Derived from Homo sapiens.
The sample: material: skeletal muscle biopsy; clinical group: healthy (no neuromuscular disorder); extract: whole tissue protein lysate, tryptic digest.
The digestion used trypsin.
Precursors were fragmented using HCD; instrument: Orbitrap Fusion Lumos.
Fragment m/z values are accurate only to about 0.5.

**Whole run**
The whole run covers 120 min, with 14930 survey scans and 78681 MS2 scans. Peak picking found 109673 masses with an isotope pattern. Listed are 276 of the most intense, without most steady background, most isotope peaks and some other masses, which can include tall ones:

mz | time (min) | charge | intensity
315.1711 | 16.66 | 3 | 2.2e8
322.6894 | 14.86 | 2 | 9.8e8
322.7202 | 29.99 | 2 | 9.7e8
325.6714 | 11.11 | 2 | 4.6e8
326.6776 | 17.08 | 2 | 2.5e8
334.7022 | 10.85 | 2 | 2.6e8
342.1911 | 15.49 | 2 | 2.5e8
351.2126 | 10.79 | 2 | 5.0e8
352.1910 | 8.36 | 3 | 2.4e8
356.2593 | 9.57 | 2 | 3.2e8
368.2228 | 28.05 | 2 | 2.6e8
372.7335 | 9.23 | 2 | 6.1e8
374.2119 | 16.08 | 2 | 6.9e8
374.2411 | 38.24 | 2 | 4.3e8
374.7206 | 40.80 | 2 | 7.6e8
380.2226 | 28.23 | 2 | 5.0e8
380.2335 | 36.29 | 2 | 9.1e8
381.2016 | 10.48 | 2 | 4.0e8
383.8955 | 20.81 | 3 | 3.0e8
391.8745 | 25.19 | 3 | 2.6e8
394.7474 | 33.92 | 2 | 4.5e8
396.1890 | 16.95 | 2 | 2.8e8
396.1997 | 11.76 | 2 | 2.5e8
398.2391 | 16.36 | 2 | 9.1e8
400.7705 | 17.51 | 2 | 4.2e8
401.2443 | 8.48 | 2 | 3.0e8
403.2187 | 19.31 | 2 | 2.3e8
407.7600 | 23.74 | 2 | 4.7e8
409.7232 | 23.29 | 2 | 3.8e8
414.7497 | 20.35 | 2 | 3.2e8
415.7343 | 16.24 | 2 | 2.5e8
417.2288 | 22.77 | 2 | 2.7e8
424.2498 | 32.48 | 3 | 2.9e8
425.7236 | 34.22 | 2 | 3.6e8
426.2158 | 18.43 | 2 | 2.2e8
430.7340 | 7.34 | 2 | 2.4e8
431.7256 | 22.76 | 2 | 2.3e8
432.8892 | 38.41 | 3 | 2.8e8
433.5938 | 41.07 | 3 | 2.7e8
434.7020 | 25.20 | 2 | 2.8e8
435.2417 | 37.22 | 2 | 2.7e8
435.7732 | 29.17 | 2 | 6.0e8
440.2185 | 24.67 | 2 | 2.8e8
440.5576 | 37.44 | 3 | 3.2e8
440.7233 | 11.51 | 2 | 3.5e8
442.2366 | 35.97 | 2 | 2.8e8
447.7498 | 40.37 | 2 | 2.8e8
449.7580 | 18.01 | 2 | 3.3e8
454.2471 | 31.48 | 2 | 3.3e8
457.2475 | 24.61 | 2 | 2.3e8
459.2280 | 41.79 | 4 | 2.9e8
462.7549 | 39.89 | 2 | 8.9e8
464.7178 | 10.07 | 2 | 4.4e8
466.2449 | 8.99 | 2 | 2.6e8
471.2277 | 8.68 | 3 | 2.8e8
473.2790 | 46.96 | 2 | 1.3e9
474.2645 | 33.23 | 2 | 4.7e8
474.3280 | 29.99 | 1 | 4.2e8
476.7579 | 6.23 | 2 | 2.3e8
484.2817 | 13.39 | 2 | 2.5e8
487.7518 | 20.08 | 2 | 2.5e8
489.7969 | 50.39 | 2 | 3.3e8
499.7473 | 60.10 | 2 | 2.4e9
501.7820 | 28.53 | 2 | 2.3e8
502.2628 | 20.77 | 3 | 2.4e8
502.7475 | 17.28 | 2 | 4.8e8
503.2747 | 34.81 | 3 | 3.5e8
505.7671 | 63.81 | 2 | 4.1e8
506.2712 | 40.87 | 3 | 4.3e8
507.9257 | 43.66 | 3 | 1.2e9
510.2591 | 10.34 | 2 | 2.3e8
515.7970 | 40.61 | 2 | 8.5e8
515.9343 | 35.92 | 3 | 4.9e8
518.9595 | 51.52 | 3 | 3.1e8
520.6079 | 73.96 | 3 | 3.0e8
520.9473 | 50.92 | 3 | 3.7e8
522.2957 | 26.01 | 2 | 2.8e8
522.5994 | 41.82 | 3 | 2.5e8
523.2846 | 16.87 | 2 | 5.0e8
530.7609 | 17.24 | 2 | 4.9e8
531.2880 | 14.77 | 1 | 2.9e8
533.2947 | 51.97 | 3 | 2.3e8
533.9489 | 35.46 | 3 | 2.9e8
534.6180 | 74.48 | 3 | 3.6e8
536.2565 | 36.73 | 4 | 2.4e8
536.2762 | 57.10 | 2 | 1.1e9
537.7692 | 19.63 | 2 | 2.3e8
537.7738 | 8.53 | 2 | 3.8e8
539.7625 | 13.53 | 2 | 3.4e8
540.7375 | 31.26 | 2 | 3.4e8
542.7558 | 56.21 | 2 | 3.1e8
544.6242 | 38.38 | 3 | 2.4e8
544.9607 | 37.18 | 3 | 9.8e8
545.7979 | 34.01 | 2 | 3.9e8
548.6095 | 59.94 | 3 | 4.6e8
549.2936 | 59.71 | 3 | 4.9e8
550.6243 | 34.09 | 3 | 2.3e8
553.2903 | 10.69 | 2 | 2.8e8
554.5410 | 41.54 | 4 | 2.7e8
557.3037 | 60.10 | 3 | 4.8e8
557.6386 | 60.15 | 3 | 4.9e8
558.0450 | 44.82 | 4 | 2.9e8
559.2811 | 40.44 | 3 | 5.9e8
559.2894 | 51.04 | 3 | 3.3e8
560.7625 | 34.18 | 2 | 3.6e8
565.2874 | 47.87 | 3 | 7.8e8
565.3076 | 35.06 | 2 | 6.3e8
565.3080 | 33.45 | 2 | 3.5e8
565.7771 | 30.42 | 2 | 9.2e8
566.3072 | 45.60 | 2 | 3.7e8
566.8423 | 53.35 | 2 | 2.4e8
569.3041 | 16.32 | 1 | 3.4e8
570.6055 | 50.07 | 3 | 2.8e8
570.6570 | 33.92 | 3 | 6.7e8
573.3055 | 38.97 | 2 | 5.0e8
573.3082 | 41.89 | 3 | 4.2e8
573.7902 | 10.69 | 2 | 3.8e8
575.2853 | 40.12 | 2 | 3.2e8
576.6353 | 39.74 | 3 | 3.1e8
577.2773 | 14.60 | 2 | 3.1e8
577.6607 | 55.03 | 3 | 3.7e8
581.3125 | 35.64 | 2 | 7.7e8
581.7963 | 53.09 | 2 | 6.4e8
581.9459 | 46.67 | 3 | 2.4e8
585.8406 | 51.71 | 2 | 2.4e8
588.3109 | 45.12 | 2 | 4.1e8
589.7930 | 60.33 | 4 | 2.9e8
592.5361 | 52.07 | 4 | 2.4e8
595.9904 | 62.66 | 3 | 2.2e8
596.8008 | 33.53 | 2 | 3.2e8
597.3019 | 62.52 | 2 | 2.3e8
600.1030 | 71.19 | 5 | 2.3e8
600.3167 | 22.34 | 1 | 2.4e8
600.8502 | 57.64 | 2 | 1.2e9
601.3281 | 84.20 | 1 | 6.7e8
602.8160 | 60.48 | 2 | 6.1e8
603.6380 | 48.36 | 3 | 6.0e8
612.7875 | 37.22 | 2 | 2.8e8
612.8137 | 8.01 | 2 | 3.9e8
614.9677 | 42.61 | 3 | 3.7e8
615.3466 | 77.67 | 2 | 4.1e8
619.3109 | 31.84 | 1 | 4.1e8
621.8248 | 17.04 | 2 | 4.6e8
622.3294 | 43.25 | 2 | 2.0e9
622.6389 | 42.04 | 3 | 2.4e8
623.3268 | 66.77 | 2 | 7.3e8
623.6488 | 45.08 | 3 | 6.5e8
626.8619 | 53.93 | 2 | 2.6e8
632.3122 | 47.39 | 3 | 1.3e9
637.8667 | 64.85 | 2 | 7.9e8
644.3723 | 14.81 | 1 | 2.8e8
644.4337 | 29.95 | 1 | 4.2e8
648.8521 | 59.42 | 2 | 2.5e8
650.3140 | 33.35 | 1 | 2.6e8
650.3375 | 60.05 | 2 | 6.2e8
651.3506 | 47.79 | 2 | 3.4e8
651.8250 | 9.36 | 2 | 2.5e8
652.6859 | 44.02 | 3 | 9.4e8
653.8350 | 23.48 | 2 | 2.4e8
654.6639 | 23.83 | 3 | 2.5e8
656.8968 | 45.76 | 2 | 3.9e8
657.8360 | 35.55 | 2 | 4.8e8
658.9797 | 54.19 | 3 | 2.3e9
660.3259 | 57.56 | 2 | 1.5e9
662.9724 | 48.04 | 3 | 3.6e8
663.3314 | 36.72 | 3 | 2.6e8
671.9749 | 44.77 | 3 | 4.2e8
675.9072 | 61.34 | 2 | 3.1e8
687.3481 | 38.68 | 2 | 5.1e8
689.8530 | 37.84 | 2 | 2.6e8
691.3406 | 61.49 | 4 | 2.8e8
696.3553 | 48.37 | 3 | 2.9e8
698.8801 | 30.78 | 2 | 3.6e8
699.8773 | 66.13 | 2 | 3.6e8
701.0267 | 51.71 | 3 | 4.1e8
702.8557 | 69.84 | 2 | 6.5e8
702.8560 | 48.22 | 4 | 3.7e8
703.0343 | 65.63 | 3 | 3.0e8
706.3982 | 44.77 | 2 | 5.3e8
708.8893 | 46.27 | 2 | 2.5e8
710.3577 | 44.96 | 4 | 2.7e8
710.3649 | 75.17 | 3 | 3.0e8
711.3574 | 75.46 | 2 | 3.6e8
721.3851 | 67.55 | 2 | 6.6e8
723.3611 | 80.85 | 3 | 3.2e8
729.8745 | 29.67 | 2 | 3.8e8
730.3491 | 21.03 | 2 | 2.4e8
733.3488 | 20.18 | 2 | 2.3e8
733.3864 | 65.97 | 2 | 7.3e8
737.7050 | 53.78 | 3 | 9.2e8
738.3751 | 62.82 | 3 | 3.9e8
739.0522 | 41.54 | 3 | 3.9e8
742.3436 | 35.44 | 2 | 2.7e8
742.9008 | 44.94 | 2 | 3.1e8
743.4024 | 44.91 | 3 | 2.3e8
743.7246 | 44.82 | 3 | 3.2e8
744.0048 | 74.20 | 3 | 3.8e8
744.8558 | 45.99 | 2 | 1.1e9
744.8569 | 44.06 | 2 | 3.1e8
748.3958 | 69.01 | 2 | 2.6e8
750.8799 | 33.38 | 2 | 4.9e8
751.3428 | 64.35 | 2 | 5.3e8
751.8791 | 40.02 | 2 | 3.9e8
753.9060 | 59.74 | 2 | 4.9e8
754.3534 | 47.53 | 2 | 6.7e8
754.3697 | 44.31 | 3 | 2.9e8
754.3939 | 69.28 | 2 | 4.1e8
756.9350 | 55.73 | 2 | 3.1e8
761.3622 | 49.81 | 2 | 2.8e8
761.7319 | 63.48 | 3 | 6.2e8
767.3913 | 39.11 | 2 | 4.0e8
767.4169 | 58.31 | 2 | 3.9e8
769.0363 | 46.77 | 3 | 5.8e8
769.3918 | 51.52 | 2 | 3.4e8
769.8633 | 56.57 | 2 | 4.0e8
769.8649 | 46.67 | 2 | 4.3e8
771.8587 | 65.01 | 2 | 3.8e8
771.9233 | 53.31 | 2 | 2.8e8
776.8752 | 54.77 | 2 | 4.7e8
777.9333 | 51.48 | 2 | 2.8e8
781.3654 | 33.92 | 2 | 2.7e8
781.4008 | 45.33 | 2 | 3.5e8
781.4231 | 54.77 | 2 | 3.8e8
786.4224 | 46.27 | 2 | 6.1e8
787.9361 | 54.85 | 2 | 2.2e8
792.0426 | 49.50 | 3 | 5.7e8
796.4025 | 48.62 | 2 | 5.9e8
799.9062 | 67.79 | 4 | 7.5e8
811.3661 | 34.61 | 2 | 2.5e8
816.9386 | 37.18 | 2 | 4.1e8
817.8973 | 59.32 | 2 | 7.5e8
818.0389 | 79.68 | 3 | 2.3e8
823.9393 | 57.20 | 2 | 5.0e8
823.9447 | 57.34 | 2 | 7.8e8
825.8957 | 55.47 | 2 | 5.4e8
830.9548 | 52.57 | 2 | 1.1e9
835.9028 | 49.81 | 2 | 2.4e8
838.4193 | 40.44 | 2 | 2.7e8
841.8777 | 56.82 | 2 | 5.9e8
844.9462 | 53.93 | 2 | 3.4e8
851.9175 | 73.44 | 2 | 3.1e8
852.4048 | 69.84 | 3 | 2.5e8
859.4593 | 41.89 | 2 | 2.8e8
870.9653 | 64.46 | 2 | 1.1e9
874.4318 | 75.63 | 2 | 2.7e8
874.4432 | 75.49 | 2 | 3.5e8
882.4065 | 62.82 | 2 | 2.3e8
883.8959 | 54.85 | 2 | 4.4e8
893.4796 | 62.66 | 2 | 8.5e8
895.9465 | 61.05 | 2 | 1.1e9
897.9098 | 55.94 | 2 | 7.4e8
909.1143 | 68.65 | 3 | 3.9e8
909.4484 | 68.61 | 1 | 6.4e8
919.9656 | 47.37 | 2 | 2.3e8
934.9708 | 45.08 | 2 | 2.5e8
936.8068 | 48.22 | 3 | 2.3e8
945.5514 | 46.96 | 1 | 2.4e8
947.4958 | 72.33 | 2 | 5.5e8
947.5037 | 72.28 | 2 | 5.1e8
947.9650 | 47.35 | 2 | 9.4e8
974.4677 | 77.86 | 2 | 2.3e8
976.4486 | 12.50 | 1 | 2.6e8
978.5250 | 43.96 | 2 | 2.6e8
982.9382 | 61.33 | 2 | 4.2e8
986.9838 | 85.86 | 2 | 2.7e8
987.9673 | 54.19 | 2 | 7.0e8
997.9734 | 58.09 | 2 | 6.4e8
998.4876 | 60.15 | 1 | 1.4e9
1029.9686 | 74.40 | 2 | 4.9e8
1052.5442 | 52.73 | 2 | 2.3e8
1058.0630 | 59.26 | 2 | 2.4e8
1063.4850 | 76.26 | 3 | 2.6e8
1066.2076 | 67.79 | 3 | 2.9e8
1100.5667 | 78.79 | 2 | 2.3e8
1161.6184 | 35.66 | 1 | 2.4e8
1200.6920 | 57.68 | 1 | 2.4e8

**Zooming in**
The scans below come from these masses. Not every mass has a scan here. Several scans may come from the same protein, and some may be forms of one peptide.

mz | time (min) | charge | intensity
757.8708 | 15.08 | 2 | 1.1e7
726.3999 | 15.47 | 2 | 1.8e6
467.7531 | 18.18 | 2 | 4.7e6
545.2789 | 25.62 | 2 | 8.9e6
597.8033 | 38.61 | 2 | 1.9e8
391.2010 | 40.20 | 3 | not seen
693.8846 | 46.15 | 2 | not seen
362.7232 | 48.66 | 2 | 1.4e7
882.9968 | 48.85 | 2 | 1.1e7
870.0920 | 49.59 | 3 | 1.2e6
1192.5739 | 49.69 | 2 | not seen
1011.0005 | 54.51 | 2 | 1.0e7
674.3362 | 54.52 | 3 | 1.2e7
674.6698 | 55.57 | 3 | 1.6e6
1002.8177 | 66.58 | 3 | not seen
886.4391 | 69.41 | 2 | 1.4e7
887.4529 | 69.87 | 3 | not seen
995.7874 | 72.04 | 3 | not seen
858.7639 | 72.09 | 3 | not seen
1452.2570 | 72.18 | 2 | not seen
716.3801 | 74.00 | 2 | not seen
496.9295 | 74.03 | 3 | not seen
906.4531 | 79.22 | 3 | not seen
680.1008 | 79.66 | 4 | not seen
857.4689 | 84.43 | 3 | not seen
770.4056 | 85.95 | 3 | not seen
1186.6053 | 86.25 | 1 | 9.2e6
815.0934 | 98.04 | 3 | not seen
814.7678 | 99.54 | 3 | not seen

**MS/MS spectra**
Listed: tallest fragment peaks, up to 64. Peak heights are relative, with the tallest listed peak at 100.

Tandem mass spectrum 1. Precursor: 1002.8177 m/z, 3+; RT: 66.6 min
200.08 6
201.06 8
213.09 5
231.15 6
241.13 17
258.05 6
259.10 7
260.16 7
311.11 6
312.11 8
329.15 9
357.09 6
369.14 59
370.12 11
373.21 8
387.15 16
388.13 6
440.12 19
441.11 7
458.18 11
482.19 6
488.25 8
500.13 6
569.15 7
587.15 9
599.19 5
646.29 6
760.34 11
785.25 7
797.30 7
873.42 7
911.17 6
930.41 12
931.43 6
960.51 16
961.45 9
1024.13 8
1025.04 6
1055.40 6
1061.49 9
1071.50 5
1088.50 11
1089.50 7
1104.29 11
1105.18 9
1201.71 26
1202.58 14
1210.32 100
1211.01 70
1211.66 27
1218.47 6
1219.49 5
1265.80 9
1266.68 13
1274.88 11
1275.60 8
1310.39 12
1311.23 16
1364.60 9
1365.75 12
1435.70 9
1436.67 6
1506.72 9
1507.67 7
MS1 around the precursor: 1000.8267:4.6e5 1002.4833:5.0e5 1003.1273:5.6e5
Identified fragments: 373.21 = y3 +LLK | 488.25 = y4 +D | 646.29 = y6 +SA | 760.34 = y7 +N | 873.42 = y8 +L | 1088.50 = y10 +QS | 1201.71 = y11 +L | 1435.70 = y13 +AY | 1506.72 = y14 +A | 911.17 = y17^2 +ADK | 1104.29 = y21^2 | 1210.32 = y23^2 +PD | 1274.88 = y24^2 +E | 1310.39 = y25^2 +A | 259.10 = b2 +EE | 387.15 = b3 +Q | 458.18 = b4 +A | 587.15 = b5 +E | 1071.50 = y10-NH3 | 1265.80 = y24-H2O^2 | 241.13 = b2-H2O | 369.14 = b3-H2O | 440.12 = b4-H2O | 569.15 = b5-H2O | 231.15 = a2 | 960.51 = y9 or y18^2 | 1364.60 = y12 or b26-H2O^2 | 388.13 = b3 iso1 | 1089.50 = y10 iso1 | 1202.58 = y11 iso1 | 1436.67 = y13 iso1 | 1507.67 = y14 iso1
Assignment: EEQAEPDGTEVADKAAYLQSLNSADLLK picked at isotope +1 40%; else EEQAEPDGTEVADKAAYLQ(deam)SLNSADLLK 40%; else other 20%

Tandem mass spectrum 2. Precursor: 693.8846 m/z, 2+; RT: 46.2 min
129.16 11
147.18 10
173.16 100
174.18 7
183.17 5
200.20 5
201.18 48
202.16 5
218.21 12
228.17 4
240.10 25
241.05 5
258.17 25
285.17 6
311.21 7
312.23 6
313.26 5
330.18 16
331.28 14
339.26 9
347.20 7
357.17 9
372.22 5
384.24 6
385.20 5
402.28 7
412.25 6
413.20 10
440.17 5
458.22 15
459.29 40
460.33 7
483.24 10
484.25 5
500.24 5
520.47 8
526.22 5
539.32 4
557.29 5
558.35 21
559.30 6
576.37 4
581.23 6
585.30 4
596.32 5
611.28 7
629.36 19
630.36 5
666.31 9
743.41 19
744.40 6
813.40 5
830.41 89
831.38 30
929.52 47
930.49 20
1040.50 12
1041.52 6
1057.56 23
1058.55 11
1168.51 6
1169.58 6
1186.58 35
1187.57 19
Identified fragments: 147.18 = y1 +K | 218.21 = y2 +A | 402.28 = y4 +AL | 459.29 = y5 +G | 558.35 = y6 +V | 629.36 = y7 +A | 743.41 = y8 +N | 372.22 = y8^2 | 830.41 = y9 +S | 929.52 = y10 +V | 1057.56 = y11 +Q | 1186.58 = y12 +E | 201.18 = b2 +TV | 330.18 = b3 +E | 458.22 = b4 +Q | 557.29 = b5 +V | 129.16 = y1-H2O | 200.20 = y2-H2O | 384.24 = y4-H2O | 813.40 = y9-NH3 | 1040.50 = y11-NH3 | 183.17 = b2-H2O | 440.17 = b4-H2O | 539.32 = b5-H2O | 173.16 = a2 | 460.33 = y5 iso1 | 559.30 = y6 iso1 | 630.36 = y7 iso1 | 744.40 = y8 iso1 | 831.38 = y9 iso1 | 930.49 = y10 iso1 | 1041.52 = y11-NH3 iso1 | 1058.55 = y11 iso1 | 1187.57 = y12 iso1
Assignment: TVEQVSNAVGALAK 99%

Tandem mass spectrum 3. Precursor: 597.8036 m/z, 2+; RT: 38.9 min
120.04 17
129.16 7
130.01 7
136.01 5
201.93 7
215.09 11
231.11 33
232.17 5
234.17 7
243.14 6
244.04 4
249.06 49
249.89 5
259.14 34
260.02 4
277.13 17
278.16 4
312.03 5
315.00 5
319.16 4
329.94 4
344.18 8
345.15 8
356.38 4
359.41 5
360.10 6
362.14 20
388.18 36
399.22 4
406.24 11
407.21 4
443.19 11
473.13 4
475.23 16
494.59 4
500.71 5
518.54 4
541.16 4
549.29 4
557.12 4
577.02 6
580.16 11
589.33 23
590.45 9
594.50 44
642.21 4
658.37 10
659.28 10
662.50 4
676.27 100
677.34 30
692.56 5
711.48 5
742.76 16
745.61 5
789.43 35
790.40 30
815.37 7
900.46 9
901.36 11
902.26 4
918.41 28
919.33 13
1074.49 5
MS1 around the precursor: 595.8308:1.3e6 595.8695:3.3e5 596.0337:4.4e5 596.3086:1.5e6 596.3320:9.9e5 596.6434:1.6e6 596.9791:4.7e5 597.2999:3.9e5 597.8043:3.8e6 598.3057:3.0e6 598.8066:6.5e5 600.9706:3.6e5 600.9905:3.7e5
Identified fragments: 234.17 = y2 +SK | 362.14 = y3 +Q | 475.23 = y4 +L | 589.33 = y5 +N | 676.27 = y6 +S | 789.43 = y7 +I | 918.41 = y8 +E | 277.13 = b2 +EF | 406.24 = b3 +E | 129.16 = y1-H2O | 130.01 = y1-NH3 | 344.18 = y3-H2O | 345.15 = y3-NH3 | 658.37 = y6-H2O | 900.46 = y8-H2O | 901.36 = y8-NH3 | 259.14 = b2-H2O | 388.18 = b3-H2O | 815.37 = b7-H2O | 249.06 = a2 | 120.04 = immonium F | 590.45 = y5 iso1 | 677.34 = y6 iso1 | 902.26 = y8-NH3 iso1 | 919.33 = y8 iso1
Assignment: EFEISNLQSK 99%

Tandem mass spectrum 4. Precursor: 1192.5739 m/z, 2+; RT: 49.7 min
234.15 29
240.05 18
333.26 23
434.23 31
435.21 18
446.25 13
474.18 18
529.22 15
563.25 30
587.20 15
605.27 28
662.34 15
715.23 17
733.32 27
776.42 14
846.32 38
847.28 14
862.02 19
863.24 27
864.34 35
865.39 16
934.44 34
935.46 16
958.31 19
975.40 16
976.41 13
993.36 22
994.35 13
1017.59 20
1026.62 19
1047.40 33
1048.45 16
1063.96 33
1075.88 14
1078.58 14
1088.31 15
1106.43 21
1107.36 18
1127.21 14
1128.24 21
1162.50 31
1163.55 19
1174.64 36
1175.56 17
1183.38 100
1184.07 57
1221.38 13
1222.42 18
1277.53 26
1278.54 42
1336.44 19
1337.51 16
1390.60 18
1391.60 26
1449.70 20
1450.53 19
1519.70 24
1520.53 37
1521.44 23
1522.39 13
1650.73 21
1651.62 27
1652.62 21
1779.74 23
Identified fragments: 234.15 = y2 +SK | 333.26 = y3 +V | 434.23 = y4 +T | 563.25 = y5 +E | 662.34 = y6 +V | 776.42 = y7 +N | 863.24 = y8 +S | 934.44 = y9 +A | 1047.40 = y10 +L | 1162.50 = y11 +D | 1277.53 = y12 +D | 1390.60 = y13 +I | 1519.70 = y14 +E | 1650.73 = y15 +M | 1063.96 = y19^2 | 474.18 = b4 | 605.27 = b5 +M | 733.32 = b6 +K | 864.34 = b7 +M | 993.36 = b8 +E | 1106.43 = b9 +I | 1221.38 = b10 +D | 1336.44 = b11 +D | 1449.70 = b12 +L | 1520.53 = b13 +A | 240.05 = b2-H2O | 587.20 = b5-H2O | 715.23 = b6-H2O | 846.32 = b7-H2O | 975.40 = b8-H2O | 446.25 = a4 | 1183.38 = precursor-H2O^2 | 865.39 = b7 iso1 | 935.46 = y9 iso1 | 994.35 = b8 iso1 | 1048.45 = y10 iso1 | 1107.36 = b9 iso1 | 1163.55 = y11 iso1 | 1337.51 = b11 iso1 | 1450.53 = b12 iso1 | 1521.44 = b13 iso1 | 1651.62 = y15 iso1
Assignment: EKSEMKMEIDDLASNVETVSK picked at isotope +1 80%; else other 20%

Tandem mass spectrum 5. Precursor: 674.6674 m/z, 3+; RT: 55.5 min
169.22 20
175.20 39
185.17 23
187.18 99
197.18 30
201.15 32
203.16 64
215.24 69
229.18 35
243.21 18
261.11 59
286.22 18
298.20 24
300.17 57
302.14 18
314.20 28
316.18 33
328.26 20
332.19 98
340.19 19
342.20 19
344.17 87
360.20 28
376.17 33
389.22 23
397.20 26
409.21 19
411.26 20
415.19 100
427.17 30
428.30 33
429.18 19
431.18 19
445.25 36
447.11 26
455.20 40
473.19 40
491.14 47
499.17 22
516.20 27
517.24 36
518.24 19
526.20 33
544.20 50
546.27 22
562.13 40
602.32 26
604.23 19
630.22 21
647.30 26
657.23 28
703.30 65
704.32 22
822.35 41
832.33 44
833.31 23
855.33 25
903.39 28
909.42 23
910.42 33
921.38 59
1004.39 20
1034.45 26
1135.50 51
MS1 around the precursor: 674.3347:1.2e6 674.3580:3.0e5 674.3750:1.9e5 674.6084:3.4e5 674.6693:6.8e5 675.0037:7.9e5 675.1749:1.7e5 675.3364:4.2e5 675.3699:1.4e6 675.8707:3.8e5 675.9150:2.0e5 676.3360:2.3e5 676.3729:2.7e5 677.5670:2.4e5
Identified fragments: 332.19 = y4 | 389.22 = y5 +G | 517.24 = y7 +GA | 703.30 = y9 +GE | 832.33 = y10 +E | 903.39 = y11 +A | 1004.39 = y12 +T | 602.32 = y14^2 +AQ | 215.24 = b2 +TL | 286.22 = b3 +A | 415.19 = b4 +Q(deam) | 314.20 = y4-H2O | 397.20 = b4-H2O | 187.18 = a2 | 704.32 = y9 iso1 | 833.31 = y10 iso1
Assignment: TLAQ(deam)LFSGAQTAEGEGAGGGAK 80%; else TLAQLFSGAQTAEGEGAGGGAK picked at isotope +1 15%
Either deamidation, or the instrument picked a heavier isotope.

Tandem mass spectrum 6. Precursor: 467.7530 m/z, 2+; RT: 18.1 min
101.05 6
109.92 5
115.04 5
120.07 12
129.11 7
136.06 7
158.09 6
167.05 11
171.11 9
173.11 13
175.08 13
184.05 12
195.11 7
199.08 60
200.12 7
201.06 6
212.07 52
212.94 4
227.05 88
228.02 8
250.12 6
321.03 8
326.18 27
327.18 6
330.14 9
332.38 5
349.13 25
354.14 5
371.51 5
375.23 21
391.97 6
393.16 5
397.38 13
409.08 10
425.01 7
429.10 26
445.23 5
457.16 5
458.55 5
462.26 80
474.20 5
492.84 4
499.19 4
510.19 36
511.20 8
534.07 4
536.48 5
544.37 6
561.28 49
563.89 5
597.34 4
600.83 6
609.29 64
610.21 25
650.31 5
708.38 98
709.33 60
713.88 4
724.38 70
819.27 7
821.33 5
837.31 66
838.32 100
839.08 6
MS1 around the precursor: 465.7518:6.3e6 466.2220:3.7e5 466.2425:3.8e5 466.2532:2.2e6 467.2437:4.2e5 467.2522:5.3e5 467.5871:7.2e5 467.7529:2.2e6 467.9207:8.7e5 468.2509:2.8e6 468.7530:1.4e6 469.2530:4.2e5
Identified fragments: 175.08 = y1 +R | 409.08 = y3 +AY | 510.19 = y4 +T | 609.29 = y5 +V | 708.38 = y6 +V | 837.31 = y7 +E | 227.05 = b2 +PE | 326.18 = b3 +V | 597.34 = b6 +VTA | 158.09 = y1-NH3 | 321.03 = y2-NH3 | 199.08 = a2 | 136.06 = immonium Y | 511.20 = y4 iso1 | 610.21 = y5 iso1
Assignment: PEVVTAYR 99%

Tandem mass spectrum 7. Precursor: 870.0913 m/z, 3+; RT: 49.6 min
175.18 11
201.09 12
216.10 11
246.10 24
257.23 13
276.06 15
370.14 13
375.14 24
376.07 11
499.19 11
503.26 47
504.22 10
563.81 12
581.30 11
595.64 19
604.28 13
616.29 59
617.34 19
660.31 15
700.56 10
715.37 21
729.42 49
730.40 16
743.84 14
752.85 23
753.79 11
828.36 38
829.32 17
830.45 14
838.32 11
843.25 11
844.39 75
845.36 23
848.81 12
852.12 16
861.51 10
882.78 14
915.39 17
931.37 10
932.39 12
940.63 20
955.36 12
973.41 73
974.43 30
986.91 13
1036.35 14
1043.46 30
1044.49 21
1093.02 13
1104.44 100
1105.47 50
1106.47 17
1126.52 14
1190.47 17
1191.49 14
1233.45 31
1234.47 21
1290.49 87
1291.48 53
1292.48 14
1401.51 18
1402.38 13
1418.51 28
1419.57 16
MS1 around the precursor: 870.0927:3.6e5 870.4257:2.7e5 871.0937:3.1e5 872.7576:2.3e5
Identified fragments: 175.18 = y1 +R | 246.10 = y2 +A | 375.14 = y3 +E | 503.26 = y4 +Q | 616.29 = y5 +L | 729.42 = y6 +I | 844.39 = y7 +D | 973.41 = y8 +E | 1104.44 = y9 +M | 1233.45 = y10 +E | 1290.49 = y11 +G | 1418.51 = y12 +Q | 257.23 = b2 +KK | 370.14 = b3 +L | 499.19 = b4 +E | 715.37 = b6 +TD | 828.36 = b7 +I | 915.39 = b8 +S | 1043.46 = b9 +Q | 1190.47 = b10 +M(ox) | 595.64 = b10^2 | 660.31 = b11^2 +Q | 752.85 = b13^2 +GE | 882.78 = b15^2 +ME | 940.63 = b16^2 +D | 838.32 = y14-H2O^2 | 743.84 = b13-H2O^2 | 931.37 = b16-H2O^2 | 504.22 = y4 iso1 | 617.34 = y5 iso1 | 730.40 = y6 iso1 | 829.32 = b7 iso1 | 845.36 = y7 iso1 | 974.43 = y8 iso1 | 1044.49 = b9 iso1 | 1105.47 = y9 iso1 | 1191.49 = b10 iso1 | 1234.47 = y10 iso1 | 1291.48 = y11 iso1 | 1419.57 = y12 iso1
Assignment: KKLETDISQM(ox)QGEMEDILQEAR 99%

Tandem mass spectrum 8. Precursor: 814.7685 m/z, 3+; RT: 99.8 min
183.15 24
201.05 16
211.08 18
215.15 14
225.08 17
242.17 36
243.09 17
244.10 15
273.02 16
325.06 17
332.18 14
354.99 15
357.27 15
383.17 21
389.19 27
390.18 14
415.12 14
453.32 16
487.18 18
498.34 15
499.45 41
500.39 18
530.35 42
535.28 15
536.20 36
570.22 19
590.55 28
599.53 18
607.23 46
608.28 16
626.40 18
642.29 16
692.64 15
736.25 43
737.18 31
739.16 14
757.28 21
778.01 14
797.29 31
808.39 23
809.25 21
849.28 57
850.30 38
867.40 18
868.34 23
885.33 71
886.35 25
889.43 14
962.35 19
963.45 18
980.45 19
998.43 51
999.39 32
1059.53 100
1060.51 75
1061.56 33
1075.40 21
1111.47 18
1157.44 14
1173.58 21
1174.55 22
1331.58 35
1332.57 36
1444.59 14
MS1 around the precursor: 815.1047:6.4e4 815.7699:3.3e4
Identified fragments: 332.18 = y3 +NAK | 389.19 = y4 +G | 536.20 = y5 +F | 607.23 = y6 +A | 736.25 = y7 +E | 849.28 = y8 +L | 962.35 = y9 +L | 1059.53 = y10 +P | 530.35 = y10^2 | 1173.58 = y11 +N | 1331.58 = y13 +SA | 1444.59 = y14 +I | 242.17 = b2 +IQ | 642.29 = b6 | 757.28 = b7 +D | 885.33 = b8 +Q | 998.43 = b9 +I | 1111.47 = b10 +I | 692.64 = b13^2 +SAN | 797.29 = b15^2 +PL | 201.05 = y2-NH3 | 225.08 = b2-NH3 | 383.17 = b4-NH3 | 867.40 = b8-H2O | 868.34 = b8-NH3 | 980.45 = b9-H2O | 626.40 = b12-H2O^2 | 608.28 = y6 iso1 | 850.30 = y8 iso1 | 886.35 = b8 iso1 | 999.39 = b9 iso1 | 1060.51 = y10 iso1 | 1332.57 = y13 iso1
Assignment: IQGTLEDQIISANPLLEAFGNAK 99%

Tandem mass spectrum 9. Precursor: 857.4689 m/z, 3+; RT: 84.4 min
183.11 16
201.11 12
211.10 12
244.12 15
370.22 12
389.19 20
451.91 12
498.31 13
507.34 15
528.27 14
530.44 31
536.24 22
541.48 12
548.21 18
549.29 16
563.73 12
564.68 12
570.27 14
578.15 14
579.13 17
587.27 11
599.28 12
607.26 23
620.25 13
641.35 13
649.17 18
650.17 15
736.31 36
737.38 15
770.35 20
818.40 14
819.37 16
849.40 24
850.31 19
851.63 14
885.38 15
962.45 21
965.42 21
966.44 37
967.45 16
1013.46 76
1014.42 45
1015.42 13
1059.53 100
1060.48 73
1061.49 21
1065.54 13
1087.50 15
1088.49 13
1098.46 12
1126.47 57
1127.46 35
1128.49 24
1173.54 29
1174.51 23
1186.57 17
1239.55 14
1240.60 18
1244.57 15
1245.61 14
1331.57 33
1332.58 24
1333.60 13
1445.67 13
Relative to scan 8, the neutral mass is about 128.10 Da heavier. The peaks in common include scan 8's y6, y7, y8, y9, y10, y10^2, y11 and y13. Moved by the same mass: scan 8's b2 to 370.22 (b3 here), b6 to 770.35 (b7 here), b7 to 885.38 (b8 here), b8 to 1013.46 (b9 here), b9 to 1126.47 (b10 here).
Identified fragments: 389.19 = y4 | 536.24 = y5 +F | 607.26 = y6 +A | 736.31 = y7 +E | 849.40 = y8 +L | 962.45 = y9 +L | 1059.53 = y10 +P | 530.44 = y10^2 | 1173.54 = y11 +N | 587.27 = y11^2 | 1244.57 = y12 +A | 1331.57 = y13 +S | 965.42 = y18^2 | 370.22 = b3 +KIQ | 528.27 = b5 +GT | 641.35 = b6 +L | 770.35 = b7 +E | 885.38 = b8 +D | 1013.46 = b9 +Q | 507.34 = b9^2 | 1126.47 = b10 +I | 563.73 = b10^2 | 1239.55 = b11 +I | 620.25 = b11^2 | 201.11 = y2-NH3 | 851.63 = precursor-H2O^3 | 737.38 = y7 iso1 | 1014.42 = b9 iso1 | 1060.48 = y10 iso1 | 1127.46 = b10 iso1 | 1174.51 = y11 iso1 | 1245.61 = y12 iso1 | 1332.58 = y13 iso1
Assignment: KIQGTLEDQIISANPLLEAFGNAK 99%

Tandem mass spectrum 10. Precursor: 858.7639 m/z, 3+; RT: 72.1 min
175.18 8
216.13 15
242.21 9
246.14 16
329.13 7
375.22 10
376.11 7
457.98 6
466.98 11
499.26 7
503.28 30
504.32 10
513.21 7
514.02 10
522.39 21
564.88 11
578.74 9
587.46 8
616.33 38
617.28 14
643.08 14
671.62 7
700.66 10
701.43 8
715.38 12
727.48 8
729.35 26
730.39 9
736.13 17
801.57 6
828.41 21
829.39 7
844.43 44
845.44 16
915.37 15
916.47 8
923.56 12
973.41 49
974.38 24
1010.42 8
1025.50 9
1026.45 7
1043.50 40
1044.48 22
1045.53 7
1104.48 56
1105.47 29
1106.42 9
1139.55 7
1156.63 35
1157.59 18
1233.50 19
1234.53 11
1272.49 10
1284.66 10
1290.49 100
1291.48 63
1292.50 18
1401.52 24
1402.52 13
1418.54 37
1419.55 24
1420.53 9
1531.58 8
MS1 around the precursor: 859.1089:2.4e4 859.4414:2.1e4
Identified fragments: nothing assigned
Assignment: unassigned

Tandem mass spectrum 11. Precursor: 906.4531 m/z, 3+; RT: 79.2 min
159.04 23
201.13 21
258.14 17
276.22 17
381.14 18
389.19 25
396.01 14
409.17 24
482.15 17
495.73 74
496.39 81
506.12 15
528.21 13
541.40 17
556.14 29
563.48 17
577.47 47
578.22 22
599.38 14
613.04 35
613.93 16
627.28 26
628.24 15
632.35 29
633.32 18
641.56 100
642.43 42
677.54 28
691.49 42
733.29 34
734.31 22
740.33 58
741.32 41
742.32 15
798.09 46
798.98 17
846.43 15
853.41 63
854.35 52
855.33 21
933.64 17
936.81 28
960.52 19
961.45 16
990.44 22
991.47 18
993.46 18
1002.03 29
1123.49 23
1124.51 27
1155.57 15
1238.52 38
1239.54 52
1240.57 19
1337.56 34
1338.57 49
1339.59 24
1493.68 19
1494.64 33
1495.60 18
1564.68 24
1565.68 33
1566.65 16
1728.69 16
Identified fragments: 276.22 = y2 +EK | 389.19 = y3 +L | 632.35 = y5 +GW | 733.29 = y6 +T | 846.43 = y7 +I | 960.52 = y8 +N | 1123.49 = y9 +Y | 1238.52 = y10 +D | 1337.56 = y11 +V | 1493.68 = y13 +GV | 1564.68 = y14 +A | 1155.57 = y20^2 | 201.13 = b2 +AE | 409.17 = b4 +AH | 556.14 = b5 +F | 627.28 = b6 +A | 853.41 = b8 +LI | 990.44 = b9 +H | 495.73 = b9^2 | 577.47 = b10^2 +Y | 613.04 = b11^2 +A | 641.56 = b12^2 +G | 798.09 = b15^2 +VVD | 936.81 = b17^2 +YN | 993.46 = b18^2 +I | 258.14 = y2-H2O | 381.14 = a4 | 528.21 = a5 | 740.33 = b7 or b14^2 | 159.04 = immonium W | 991.47 = b9 iso1
Assignment: AEAHFALIHYAGVVDYNITGWLEK 90%

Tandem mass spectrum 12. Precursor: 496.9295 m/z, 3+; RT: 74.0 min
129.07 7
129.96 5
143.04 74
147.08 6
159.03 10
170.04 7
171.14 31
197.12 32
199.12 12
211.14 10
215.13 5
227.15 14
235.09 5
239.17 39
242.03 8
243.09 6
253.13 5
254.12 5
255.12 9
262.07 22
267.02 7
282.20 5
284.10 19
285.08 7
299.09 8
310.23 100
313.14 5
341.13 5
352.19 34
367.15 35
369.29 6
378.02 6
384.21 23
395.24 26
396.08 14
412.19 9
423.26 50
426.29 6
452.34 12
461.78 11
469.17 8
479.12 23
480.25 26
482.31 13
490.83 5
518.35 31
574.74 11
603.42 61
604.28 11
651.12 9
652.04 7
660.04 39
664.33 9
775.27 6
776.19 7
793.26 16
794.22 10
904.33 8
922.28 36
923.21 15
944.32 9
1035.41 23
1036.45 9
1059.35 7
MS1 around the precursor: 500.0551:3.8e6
Identified fragments: 147.08 = y1 +K | 262.07 = y2 +D | 664.33 = y5 +MRD | 793.26 = y6 +E | 922.28 = y7 +E | 461.78 = y7^2 | 1035.41 = y8 +L | 518.35 = y8^2 | 574.74 = y9^2 +L | 603.42 = y10^2 +G | 660.04 = y11^2 +L | 171.14 = b2 +GL | 284.10 = b3 +L | 341.13 = b4 +G | 479.12 = b9^2 | 129.07 = y1-H2O | 775.27 = y6-H2O | 904.33 = y7-H2O | 143.04 = a2 | 313.14 = a4 | 426.29 = a5 | 490.83 = precursor-H2O^3 | 794.22 = y6 iso1 | 923.21 = y7 iso1 | 1036.45 = y8 iso1
Assignment: GLLGLLEEMRDDK 99%

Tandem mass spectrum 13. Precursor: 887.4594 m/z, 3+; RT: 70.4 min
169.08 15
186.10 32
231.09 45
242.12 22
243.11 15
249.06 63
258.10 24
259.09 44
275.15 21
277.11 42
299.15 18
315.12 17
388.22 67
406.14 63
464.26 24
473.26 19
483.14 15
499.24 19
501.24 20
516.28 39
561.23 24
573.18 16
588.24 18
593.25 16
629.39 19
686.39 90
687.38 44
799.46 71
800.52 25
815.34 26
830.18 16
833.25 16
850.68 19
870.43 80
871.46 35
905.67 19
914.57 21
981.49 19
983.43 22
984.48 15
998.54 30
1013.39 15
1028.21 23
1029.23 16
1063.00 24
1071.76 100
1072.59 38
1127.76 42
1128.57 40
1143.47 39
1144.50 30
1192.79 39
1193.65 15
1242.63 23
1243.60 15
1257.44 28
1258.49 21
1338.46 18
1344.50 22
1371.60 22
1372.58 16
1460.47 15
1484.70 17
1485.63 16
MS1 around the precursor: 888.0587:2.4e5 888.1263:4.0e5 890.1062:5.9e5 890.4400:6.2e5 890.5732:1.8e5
Identified fragments: 275.15 = y2 +QK | 388.22 = y3 +L | 516.28 = y4 +Q | 629.39 = y5 +I | 315.12 = y5^2 | 686.39 = y6 +G | 799.46 = y7 +L | 870.43 = y8 +A | 998.54 = y9 +Q | 1127.76 = y10 +E | 1242.63 = y11 +D | 1371.60 = y12 +E | 1484.70 = y13 +I | 850.68 = y15^2 +SK | 914.57 = y16^2 +Q | 1028.21 = y18^2 +NL | 1071.76 = y19^2 +S | 1192.79 = y21^2 +EI | 277.11 = b2 +EF | 406.14 = b3 +E | 833.25 = b7 | 258.10 = y2-NH3 | 499.24 = y4-NH3 | 981.49 = y9-NH3 | 905.67 = y16-H2O^2 | 501.24 = b4-H2O | 588.24 = b5-H2O | 815.34 = b7-H2O | 249.06 = a2 | 259.09 = b2-H2O or y4^2 | 687.38 = y6 iso1 | 800.52 = y7 iso1 | 871.46 = y8 iso1 | 1243.60 = y11 iso1 | 1372.58 = y12 iso1 | 1485.63 = y13 iso1
Assignment: EFEISNLQSKIEDEQALGIQLQK 99%

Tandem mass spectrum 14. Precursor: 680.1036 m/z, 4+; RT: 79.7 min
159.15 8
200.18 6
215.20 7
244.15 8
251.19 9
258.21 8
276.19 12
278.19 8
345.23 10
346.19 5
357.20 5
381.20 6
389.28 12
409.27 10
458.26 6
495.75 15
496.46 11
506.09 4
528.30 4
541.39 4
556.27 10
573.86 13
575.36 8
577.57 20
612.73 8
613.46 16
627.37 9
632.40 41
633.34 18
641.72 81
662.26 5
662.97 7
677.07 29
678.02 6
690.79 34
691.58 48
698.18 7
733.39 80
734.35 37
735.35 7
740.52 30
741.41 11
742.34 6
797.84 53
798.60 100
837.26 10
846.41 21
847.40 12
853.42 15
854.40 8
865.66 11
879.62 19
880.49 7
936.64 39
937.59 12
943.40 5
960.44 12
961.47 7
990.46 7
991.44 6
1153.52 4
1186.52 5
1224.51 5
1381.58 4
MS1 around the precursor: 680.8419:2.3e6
The same neutral mass as scan 11, at another charge. Shared peaks include that scan's b15^2, b17^2, y2, y3, y5, y6, y7 and y8.
Identified fragments: 276.19 = y2 +EK | 389.28 = y3 +L | 575.36 = y4 +W | 632.40 = y5 +G | 733.39 = y6 +T | 846.41 = y7 +I | 960.44 = y8 +N | 409.27 = b4 | 556.27 = b5 +F | 627.37 = b6 +A | 853.42 = b8 +LI | 990.46 = b9 +H | 495.75 = b9^2 | 1153.52 = b10 +Y | 577.57 = b10^2 | 1224.51 = b11 +A | 612.73 = b11^2 | 641.72 = b12^2 +G | 690.79 = b13^2 +V | 740.52 = b14^2 +V | 797.84 = b15^2 +D | 879.62 = b16^2 +Y | 936.64 = b17^2 +N | 258.21 = y2-H2O | 244.15 = a3 | 381.20 = a4 | 528.30 = a5 | 159.15 = immonium W | 633.34 = y5 iso1 | 734.35 = y6 iso1 | 847.40 = y7 iso1 | 854.40 = b8 iso1 | 961.47 = y8 iso1
Assignment: AEAHFALIHYAGVVDYNITGWLEK 90%

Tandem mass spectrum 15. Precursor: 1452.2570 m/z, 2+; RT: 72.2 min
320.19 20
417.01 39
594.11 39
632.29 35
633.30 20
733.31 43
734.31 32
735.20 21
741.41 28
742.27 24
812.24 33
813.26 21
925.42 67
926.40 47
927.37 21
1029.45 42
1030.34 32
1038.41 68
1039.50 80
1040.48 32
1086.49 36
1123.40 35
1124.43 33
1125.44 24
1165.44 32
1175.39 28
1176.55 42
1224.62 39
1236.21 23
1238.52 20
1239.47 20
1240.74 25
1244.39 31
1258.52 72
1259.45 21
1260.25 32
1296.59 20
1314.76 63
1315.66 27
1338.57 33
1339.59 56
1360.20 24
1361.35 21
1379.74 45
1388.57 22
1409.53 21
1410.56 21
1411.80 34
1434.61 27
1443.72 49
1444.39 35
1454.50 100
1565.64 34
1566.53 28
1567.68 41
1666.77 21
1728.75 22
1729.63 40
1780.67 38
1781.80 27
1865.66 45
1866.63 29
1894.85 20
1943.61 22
Compared with scan 14, the neutral mass is about 186.11 Da heavier. Shared peaks include scan 14's y5 and y6. Moved by the same mass, divided by the ion's charge: that scan's b17^2 to 1029.45 (b19^2 here).
Identified fragments: 632.29 = y5 | 733.31 = y6 +T | 1239.47 = y10 | 1565.64 = y14 | 1728.75 = y15 +Y | 1865.66 = y16 +H | 594.11 = b6 | 741.41 = b7 +F | 812.24 = b8 +A | 925.42 = b9 +L | 1038.41 = b10 +I | 1175.39 = b11 +H | 1409.53 = b13 +YA | 1029.45 = b19^2 | 1314.76 = b24^2 | 1338.57 = y11 or b12 | 813.26 = b8 iso1 | 926.40 = b9 iso1 | 1410.56 = b13 iso1 | 1566.53 = y14 iso1 | 1866.63 = y16 iso1
Assignment: GKAEAHFALIHYAGVVDYN(deam)ITGWLEK 85%; else other 15%

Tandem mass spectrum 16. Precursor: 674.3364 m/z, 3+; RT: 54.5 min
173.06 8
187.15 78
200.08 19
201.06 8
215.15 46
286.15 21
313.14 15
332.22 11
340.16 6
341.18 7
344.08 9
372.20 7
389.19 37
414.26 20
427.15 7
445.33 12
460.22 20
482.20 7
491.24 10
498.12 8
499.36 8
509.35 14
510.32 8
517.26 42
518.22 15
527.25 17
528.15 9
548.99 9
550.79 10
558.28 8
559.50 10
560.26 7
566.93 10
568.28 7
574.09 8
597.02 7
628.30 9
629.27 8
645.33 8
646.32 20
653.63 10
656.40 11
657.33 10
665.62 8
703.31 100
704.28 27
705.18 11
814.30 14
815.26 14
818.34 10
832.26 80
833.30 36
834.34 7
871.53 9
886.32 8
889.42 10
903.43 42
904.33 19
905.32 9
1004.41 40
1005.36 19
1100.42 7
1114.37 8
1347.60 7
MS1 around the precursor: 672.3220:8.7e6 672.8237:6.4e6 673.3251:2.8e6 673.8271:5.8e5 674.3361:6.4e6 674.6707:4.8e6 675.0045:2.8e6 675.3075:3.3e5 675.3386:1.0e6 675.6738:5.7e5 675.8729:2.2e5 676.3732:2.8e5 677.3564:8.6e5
Identified fragments: 332.22 = y4 | 389.19 = y5 +G | 460.22 = y6 +A | 517.26 = y7 +G | 646.32 = y8 +E | 703.31 = y9 +G | 832.26 = y10 +E | 903.43 = y11 +A | 1004.41 = y12 +T | 566.93 = y13^2 +Q | 1347.60 = y16 +SGA | 215.15 = b2 +TL | 286.15 = b3 +A | 414.26 = b4 +Q | 527.25 = b5 +L | 818.34 = b8 +FSG | 889.42 = b9 +A | 445.33 = b9^2 | 200.08 = y2-H2O | 372.20 = y5-NH3 | 628.30 = y8-H2O | 814.30 = y10-H2O | 656.40 = b6-H2O | 871.53 = b9-H2O | 550.79 = b11-H2O^2 | 187.15 = a2 | 509.35 = b5-H2O or b10^2 | 518.22 = y7 iso1 | 704.28 = y9 iso1 | 833.30 = y10 iso1 | 904.33 = y11 iso1 | 1005.36 = y12 iso1
Assignment: TLAQLFSGAQTAEGEGAGGGAK 99%

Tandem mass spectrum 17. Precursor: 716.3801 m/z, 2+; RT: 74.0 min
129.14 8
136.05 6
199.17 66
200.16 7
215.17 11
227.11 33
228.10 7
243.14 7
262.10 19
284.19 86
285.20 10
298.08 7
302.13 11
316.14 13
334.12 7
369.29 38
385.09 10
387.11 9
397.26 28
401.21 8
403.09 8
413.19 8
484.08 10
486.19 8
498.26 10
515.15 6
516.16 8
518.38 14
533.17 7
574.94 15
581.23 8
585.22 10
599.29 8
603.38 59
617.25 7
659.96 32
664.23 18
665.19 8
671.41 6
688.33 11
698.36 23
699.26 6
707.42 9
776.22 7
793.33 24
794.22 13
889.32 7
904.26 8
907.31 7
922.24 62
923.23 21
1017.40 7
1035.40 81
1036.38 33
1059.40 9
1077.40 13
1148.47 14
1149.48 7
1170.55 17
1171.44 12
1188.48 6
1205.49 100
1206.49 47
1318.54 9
Relative to scan 12, the neutral mass is about 57.02 Da lighter. The peaks in common include scan 12's y5, y6, y7, y8, y8^2, y9^2, y10^2 and y11^2. Shifted by that mass: scan 12's b3 to 227.11 (b2 here), b4 to 284.19 (b3 here).
Identified fragments: 262.10 = y2 +DK | 533.17 = y4 +RD | 664.23 = y5 +M | 793.33 = y6 +E | 922.24 = y7 +E | 1035.40 = y8 +L | 518.38 = y8^2 | 1148.47 = y9 +L | 574.94 = y9^2 | 1205.49 = y10 +G | 603.38 = y10^2 | 1318.54 = y11 +L | 659.96 = y11^2 | 227.11 = b2 +LL | 284.19 = b3 +G | 397.26 = b4 +L | 1170.55 = b10 | 129.14 = y1-H2O | 515.15 = y4-H2O | 516.16 = y4-NH3 | 776.22 = y6-NH3 | 904.26 = y7-H2O | 1017.40 = y8-H2O | 1188.48 = y10-NH3 | 199.17 = a2 | 369.29 = a4 | 707.42 = precursor-H2O^2 | 665.19 = y5 iso1 | 794.22 = y6 iso1 | 923.23 = y7 iso1 | 1036.38 = y8 iso1 | 1149.48 = y9 iso1 | 1171.44 = b10 iso1 | 1206.49 = y10 iso1
Assignment: LLGLLEEMRDDK 99%

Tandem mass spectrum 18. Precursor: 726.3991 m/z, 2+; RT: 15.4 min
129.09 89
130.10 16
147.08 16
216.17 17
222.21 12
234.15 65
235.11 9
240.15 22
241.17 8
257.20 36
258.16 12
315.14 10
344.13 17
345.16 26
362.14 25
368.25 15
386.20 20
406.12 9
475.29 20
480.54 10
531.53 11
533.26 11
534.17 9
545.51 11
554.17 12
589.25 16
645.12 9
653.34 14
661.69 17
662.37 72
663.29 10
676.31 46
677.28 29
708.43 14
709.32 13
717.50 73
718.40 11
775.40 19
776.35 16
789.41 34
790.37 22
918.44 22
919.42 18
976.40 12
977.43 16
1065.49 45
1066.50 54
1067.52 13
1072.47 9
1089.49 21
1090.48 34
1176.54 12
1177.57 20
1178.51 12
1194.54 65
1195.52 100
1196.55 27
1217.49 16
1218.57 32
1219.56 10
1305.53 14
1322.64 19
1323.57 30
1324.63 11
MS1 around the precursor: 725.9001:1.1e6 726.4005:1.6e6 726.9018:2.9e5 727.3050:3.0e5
Identified fragments: 147.08 = y1 +K | 234.15 = y2 +S | 362.14 = y3 +Q | 475.29 = y4 +L | 589.25 = y5 +N | 676.31 = y6 +S | 789.41 = y7 +I | 918.44 = y8 +E | 1065.49 = y9 +F | 1194.54 = y10 +E | 1322.64 = y11 +K | 257.20 = b2 +KK | 386.20 = b3 +E | 533.26 = b4 +F | 662.37 = b5 +E | 775.40 = b6 +I | 976.40 = b8 +SN | 1089.49 = b9 +L | 1217.49 = b10 +Q | 129.09 = y1-H2O | 344.13 = y3-H2O | 345.16 = y3-NH3 | 1176.54 = y10-H2O | 1177.57 = y10-NH3 | 240.15 = b2-NH3 | 368.25 = b3-H2O | 1072.47 = b9-NH3 | 663.29 = b5 iso1 | 790.37 = y7 iso1 | 1178.51 = y10-NH3 iso1
Assignment: KKEFEISNLQSK picked at isotope +1 99%

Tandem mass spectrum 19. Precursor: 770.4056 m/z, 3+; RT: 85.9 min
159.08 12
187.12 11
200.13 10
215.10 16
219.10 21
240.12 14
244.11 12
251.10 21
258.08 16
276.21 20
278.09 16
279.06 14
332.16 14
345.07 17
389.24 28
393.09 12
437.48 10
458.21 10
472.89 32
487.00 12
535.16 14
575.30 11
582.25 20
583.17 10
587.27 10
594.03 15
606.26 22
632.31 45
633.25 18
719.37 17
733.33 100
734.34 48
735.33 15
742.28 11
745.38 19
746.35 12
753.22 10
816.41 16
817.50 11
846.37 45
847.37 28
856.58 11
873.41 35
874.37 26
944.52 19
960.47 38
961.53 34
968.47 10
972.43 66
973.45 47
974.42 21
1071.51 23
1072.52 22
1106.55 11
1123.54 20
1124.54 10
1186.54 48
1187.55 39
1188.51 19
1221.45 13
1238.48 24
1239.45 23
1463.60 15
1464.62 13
Relative to scan 11, the neutral mass is about 408.14 Da lighter. Recurring here: that scan's y2, y3, y5, y6, y7, y8, y9 and y10. Shifted by that mass, divided by the ion's charge: that scan's b6 to 219.10 (b2 here), b9 to 582.25 (b5 here), b12^2 to 437.48 (b8^2 here), b15^2 to 594.03 (b11^2 here).
Identified fragments: 276.21 = y2 +EK | 389.24 = y3 +L | 575.30 = y4 +W | 632.31 = y5 +G | 733.33 = y6 +T | 846.37 = y7 +I | 960.47 = y8 +N | 1123.54 = y9 +Y | 1238.48 = y10 +D | 719.37 = y12^2 +VV | 219.10 = b2 +FA | 332.16 = b3 +L | 582.25 = b5 +IH | 745.38 = b6 +Y | 816.41 = b7 +A | 873.41 = b8 +G | 437.48 = b8^2 | 972.43 = b9 +V | 487.00 = b9^2 | 1071.51 = b10 +V | 1186.54 = b11 +D | 594.03 = b11^2 | 1463.60 = b13 +YN | 258.08 = y2-H2O | 1106.55 = y9-NH3 | 944.52 = a9 | 159.08 = immonium W | 583.17 = b5 iso1 | 633.25 = y5 iso1 | 734.34 = y6 iso1 | 746.35 = b6 iso1 | 817.50 = b7 iso1 | 847.37 = y7 iso1 | 973.45 = b9 iso1 | 1124.54 = y9 iso1 | 1187.55 = b11 iso1 | 1239.45 = y10 iso1 | 1464.62 = b13 iso1
Assignment: FALIHYAGVVDYNITGWLEK 99%

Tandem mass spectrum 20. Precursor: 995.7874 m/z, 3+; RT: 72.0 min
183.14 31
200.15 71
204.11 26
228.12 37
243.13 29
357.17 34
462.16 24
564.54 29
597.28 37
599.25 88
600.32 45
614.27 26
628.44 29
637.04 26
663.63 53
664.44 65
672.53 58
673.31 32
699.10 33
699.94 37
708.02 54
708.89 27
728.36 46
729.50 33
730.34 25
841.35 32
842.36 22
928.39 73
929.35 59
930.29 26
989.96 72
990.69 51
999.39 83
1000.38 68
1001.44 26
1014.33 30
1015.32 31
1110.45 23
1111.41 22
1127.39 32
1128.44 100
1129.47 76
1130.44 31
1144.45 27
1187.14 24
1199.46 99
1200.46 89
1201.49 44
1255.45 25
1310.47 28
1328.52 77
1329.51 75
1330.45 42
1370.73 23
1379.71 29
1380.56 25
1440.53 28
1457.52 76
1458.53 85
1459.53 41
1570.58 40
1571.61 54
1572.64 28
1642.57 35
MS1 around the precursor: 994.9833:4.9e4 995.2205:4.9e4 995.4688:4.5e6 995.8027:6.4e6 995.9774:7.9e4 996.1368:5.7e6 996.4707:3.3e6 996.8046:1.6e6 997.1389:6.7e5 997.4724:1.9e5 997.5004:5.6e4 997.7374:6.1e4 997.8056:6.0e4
Identified fragments: 204.11 = y2 +GK | 462.16 = y4 +EE | 599.25 = y5 +H | 728.36 = y6 +E | 841.35 = y7 +L | 928.39 = y8 +S | 999.39 = y9 +A | 1128.44 = y10 +E | 1199.46 = y11 +A | 1328.52 = y12 +E | 1457.52 = y13 +E | 1570.58 = y14 +L | 1379.71 = y24^2 | 228.12 = b2 +QV | 357.17 = b3 +E | 243.13 = b4^2 +Q | 614.27 = b5 +E | 1144.45 = b9 | 637.04 = b10^2 +Q(deam) | 1110.45 = y10-H2O | 1310.47 = y12-H2O | 1440.53 = y13-NH3 | 1370.73 = y24-H2O^2 | 1014.33 = b8-NH3 | 1127.39 = b9-NH3 | 1255.45 = b10-H2O | 628.44 = b10-H2O^2 | 200.15 = a2 | 989.96 = precursor-H2O^3 | 600.32 = y5 iso1 | 842.36 = y7 iso1 | 1200.46 = y11 iso1 | 1329.51 = y12 iso1 | 1458.53 = y13 iso1
Assignment: QVEQEKC(cam)ELQ(deam)AALEEAEASLEHEEGK 35%; else QVEQEKC(cam)EIQ(deam)AALEEAEASLEHEEGK 35%; else QVEQEKC(cam)ELQAALEEAEASLEHEEGK picked at isotope +1 20%; else other 10%

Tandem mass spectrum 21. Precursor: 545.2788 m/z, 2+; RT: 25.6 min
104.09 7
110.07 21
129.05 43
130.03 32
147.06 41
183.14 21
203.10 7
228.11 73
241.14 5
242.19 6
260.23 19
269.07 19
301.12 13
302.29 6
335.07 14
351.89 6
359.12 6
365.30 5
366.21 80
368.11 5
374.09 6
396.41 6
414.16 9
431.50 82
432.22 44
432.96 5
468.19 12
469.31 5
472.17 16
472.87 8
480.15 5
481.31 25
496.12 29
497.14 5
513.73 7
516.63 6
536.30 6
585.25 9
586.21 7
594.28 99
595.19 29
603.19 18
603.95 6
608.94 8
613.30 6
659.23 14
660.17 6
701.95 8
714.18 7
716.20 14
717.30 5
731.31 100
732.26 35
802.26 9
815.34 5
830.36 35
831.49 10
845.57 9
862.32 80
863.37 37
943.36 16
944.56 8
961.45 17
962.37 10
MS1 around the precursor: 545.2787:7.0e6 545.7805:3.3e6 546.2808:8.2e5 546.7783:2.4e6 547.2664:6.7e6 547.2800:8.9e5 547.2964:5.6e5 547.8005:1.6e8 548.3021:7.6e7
Identified fragments: 147.06 = y1 +K | 260.23 = y2 +L | 374.09 = y3 +N | 594.28 = y5 +YG | 731.31 = y6 +H | 366.21 = y6^2 | 862.32 = y7 +M | 961.45 = y8 +V | 481.31 = y8^2 | 516.63 = y9^2 +A | 129.05 = b2 +GA | 228.11 = b3 +V | 359.12 = b4 +M | 496.12 = b5 +H | 659.23 = b6 +Y | 716.20 = b7 +G | 830.36 = b8 +N | 943.36 = b9 +L | 242.19 = y2-H2O | 414.16 = y4-NH3 | 468.19 = a5 | 536.30 = precursor-H2O^2 | 104.09 = immonium M | 110.07 = immonium H | 497.14 = b5 iso1 | 595.19 = y5 iso1 | 660.17 = b6 iso1 | 717.30 = b7 iso1 | 732.26 = y6 iso1 | 831.49 = b8 iso1 | 863.37 = y7 iso1 | 962.37 = y8 iso1
Assignment: GAVMHYGNLK 99%

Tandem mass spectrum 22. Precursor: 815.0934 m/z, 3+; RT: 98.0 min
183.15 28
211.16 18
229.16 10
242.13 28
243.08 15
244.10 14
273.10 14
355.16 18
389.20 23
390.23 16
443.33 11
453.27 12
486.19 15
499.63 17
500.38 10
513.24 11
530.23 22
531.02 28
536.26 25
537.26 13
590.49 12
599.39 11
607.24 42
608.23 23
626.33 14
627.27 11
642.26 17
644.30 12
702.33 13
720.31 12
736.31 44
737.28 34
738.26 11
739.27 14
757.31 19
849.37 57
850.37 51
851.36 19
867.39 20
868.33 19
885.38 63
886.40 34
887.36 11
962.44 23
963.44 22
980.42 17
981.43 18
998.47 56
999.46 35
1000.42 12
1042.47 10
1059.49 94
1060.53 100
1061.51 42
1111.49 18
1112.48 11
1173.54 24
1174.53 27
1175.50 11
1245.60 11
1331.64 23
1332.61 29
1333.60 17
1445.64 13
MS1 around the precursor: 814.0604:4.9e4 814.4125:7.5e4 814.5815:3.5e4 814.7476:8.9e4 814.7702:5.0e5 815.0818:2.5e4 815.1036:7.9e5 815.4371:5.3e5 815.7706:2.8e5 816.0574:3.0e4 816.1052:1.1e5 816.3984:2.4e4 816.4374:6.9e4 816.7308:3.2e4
Relative to scan 8, the neutral mass is about 0.97 Da heavier. Shared peaks include that scan's y4, y5, y6, y7, y8, y9, y10 and y10^2.
Identified fragments: 389.20 = y4 | 536.26 = y5 +F | 607.24 = y6 +A | 736.31 = y7 +E | 849.37 = y8 +L | 962.44 = y9 +L | 1059.49 = y10 +P | 530.23 = y10^2 | 1174.53 = y11 +N(deam) | 1245.60 = y12 +A | 1332.61 = y13 +S | 1445.64 = y14 +I | 242.13 = b2 +IQ | 513.24 = b5 +GTL | 642.26 = b6 +E | 757.31 = b7 +D | 885.38 = b8 +Q | 443.33 = b8^2 | 998.47 = b9 +I | 1111.49 = b10 +I | 1042.47 = y10-NH3 | 739.27 = b7-H2O | 867.39 = b8-H2O | 980.42 = b9-H2O | 981.43 = b9-NH3 | 626.33 = b12-H2O^2 | 886.40 = b8 iso1 | 999.46 = b9 iso1 | 1112.48 = b10 iso1 | 1175.50 = y11 iso1 | 1333.60 = y13 iso1
Assignment: IQGTLEDQIISAN(deam)PLLEAFGNAK 75%; else IQGTLEDQIISANPLLEAFGN(deam)AK 15%
Localization is not certain.

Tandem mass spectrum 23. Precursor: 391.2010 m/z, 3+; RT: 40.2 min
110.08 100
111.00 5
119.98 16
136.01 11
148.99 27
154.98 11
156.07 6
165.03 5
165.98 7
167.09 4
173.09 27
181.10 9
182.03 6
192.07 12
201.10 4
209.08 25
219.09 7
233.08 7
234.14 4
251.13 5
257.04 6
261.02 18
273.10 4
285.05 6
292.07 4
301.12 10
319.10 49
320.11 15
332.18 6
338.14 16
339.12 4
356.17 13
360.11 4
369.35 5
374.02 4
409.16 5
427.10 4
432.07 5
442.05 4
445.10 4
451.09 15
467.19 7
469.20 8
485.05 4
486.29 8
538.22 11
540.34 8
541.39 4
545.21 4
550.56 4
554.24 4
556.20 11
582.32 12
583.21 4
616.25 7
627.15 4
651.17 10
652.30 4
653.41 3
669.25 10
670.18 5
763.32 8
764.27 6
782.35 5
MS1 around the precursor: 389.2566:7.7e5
Compared with scan 11, the neutral mass is about 1545.76 Da lighter. Recurring here: that scan's b2, b4, b5 and b6.
Identified fragments: 319.10 = y2 +HY | 432.07 = y3 +I | 545.21 = y4 +L | 616.25 = y5 +A | 763.32 = y6 +F | 451.09 = y7^2 +H | 486.29 = y8^2 +A | 201.10 = b2 +AE | 409.16 = b4 +AH | 556.20 = b5 +F | 627.15 = b6 +A | 538.22 = b5-H2O | 173.09 = a2 | 301.12 = y2-H2O or y7^3 | 110.08 = immonium H | 119.98 = immonium F | 136.01 = immonium Y
Assignment: AEAHFALIHY 99%

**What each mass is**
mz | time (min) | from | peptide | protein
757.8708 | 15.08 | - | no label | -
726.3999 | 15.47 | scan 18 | KKEFEISNLQSK picked at isotope +1 | MYH2
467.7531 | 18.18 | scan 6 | PEVVTAYR | MYH2 (or a close relative)
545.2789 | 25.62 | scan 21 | GAVMHYGNLK | MYH2
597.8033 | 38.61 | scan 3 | EFEISNLQSK | MYH2
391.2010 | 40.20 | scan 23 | AEAHFALIHY | MYH2
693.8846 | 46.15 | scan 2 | TVEQVSNAVGALAK | MYH2
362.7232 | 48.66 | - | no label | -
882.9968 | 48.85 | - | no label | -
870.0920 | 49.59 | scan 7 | KKLETDISQM(ox)QGEMEDILQEAR | MYH2
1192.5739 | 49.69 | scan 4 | EKSEMKMEIDDLASNVETVSK picked at isotope +1 (uncertain) | MYH2, if the peptide is right
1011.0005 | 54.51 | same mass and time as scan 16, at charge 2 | TLAQLFSGAQTAEGEGAGGGAK | MYH2
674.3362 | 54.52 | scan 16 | TLAQLFSGAQTAEGEGAGGGAK | MYH2
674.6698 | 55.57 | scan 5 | TLAQ(deam)LFSGAQTAEGEGAGGGAK (uncertain) | MYH2
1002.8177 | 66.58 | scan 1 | EEQAEPDGTEVADKAAYLQSLNSADLLK picked at isotope +1 (only a guess) | MYH2 (or a close relative), if the peptide is right
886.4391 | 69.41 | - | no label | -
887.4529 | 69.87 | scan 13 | EFEISNLQSKIEDEQALGIQLQK | MYH2
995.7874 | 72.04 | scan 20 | QVEQEKC(cam)ELQ(deam)AALEEAEASLEHEEGK (I or L uncertain) | MYH2 (or a close relative)
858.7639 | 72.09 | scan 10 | no label | -
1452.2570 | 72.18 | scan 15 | GKAEAHFALIHYAGVVDYN(deam)ITGWLEK | MYH2
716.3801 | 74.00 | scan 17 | LLGLLEEMRDDK | MYH2
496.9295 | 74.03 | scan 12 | GLLGLLEEMRDDK | MYH2
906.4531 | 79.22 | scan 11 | AEAHFALIHYAGVVDYNITGWLEK | MYH2
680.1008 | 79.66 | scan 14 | AEAHFALIHYAGVVDYNITGWLEK | MYH2
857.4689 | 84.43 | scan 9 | KIQGTLEDQIISANPLLEAFGNAK | MYH2
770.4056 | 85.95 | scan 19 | FALIHYAGVVDYNITGWLEK | MYH2
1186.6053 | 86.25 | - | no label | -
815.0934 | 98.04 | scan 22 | IQGTLEDQIISAN(deam)PLLEAFGNAK (site uncertain) | MYH2
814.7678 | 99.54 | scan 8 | IQGTLEDQIISANPLLEAFGNAK | MYH2

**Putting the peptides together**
- Scans 2, 3, 5, 6, 7, 8, 9, 11, 12, 13, 14, 15, 16, 17, 18, 19, 20, 21, 22 and 23: 17 peptides of Myosin-2 (MYH2, Q9UKX2). These scans cover residues 137-144, 214-237, 357-366, 419-432, 574-599, 619-640, 774-786, 1088-1112, 1538-1563 and 1734-1755 of its 1941 residues. 2 of the peptides could also come from a close relative. Scans 1 and 4 may belong here too.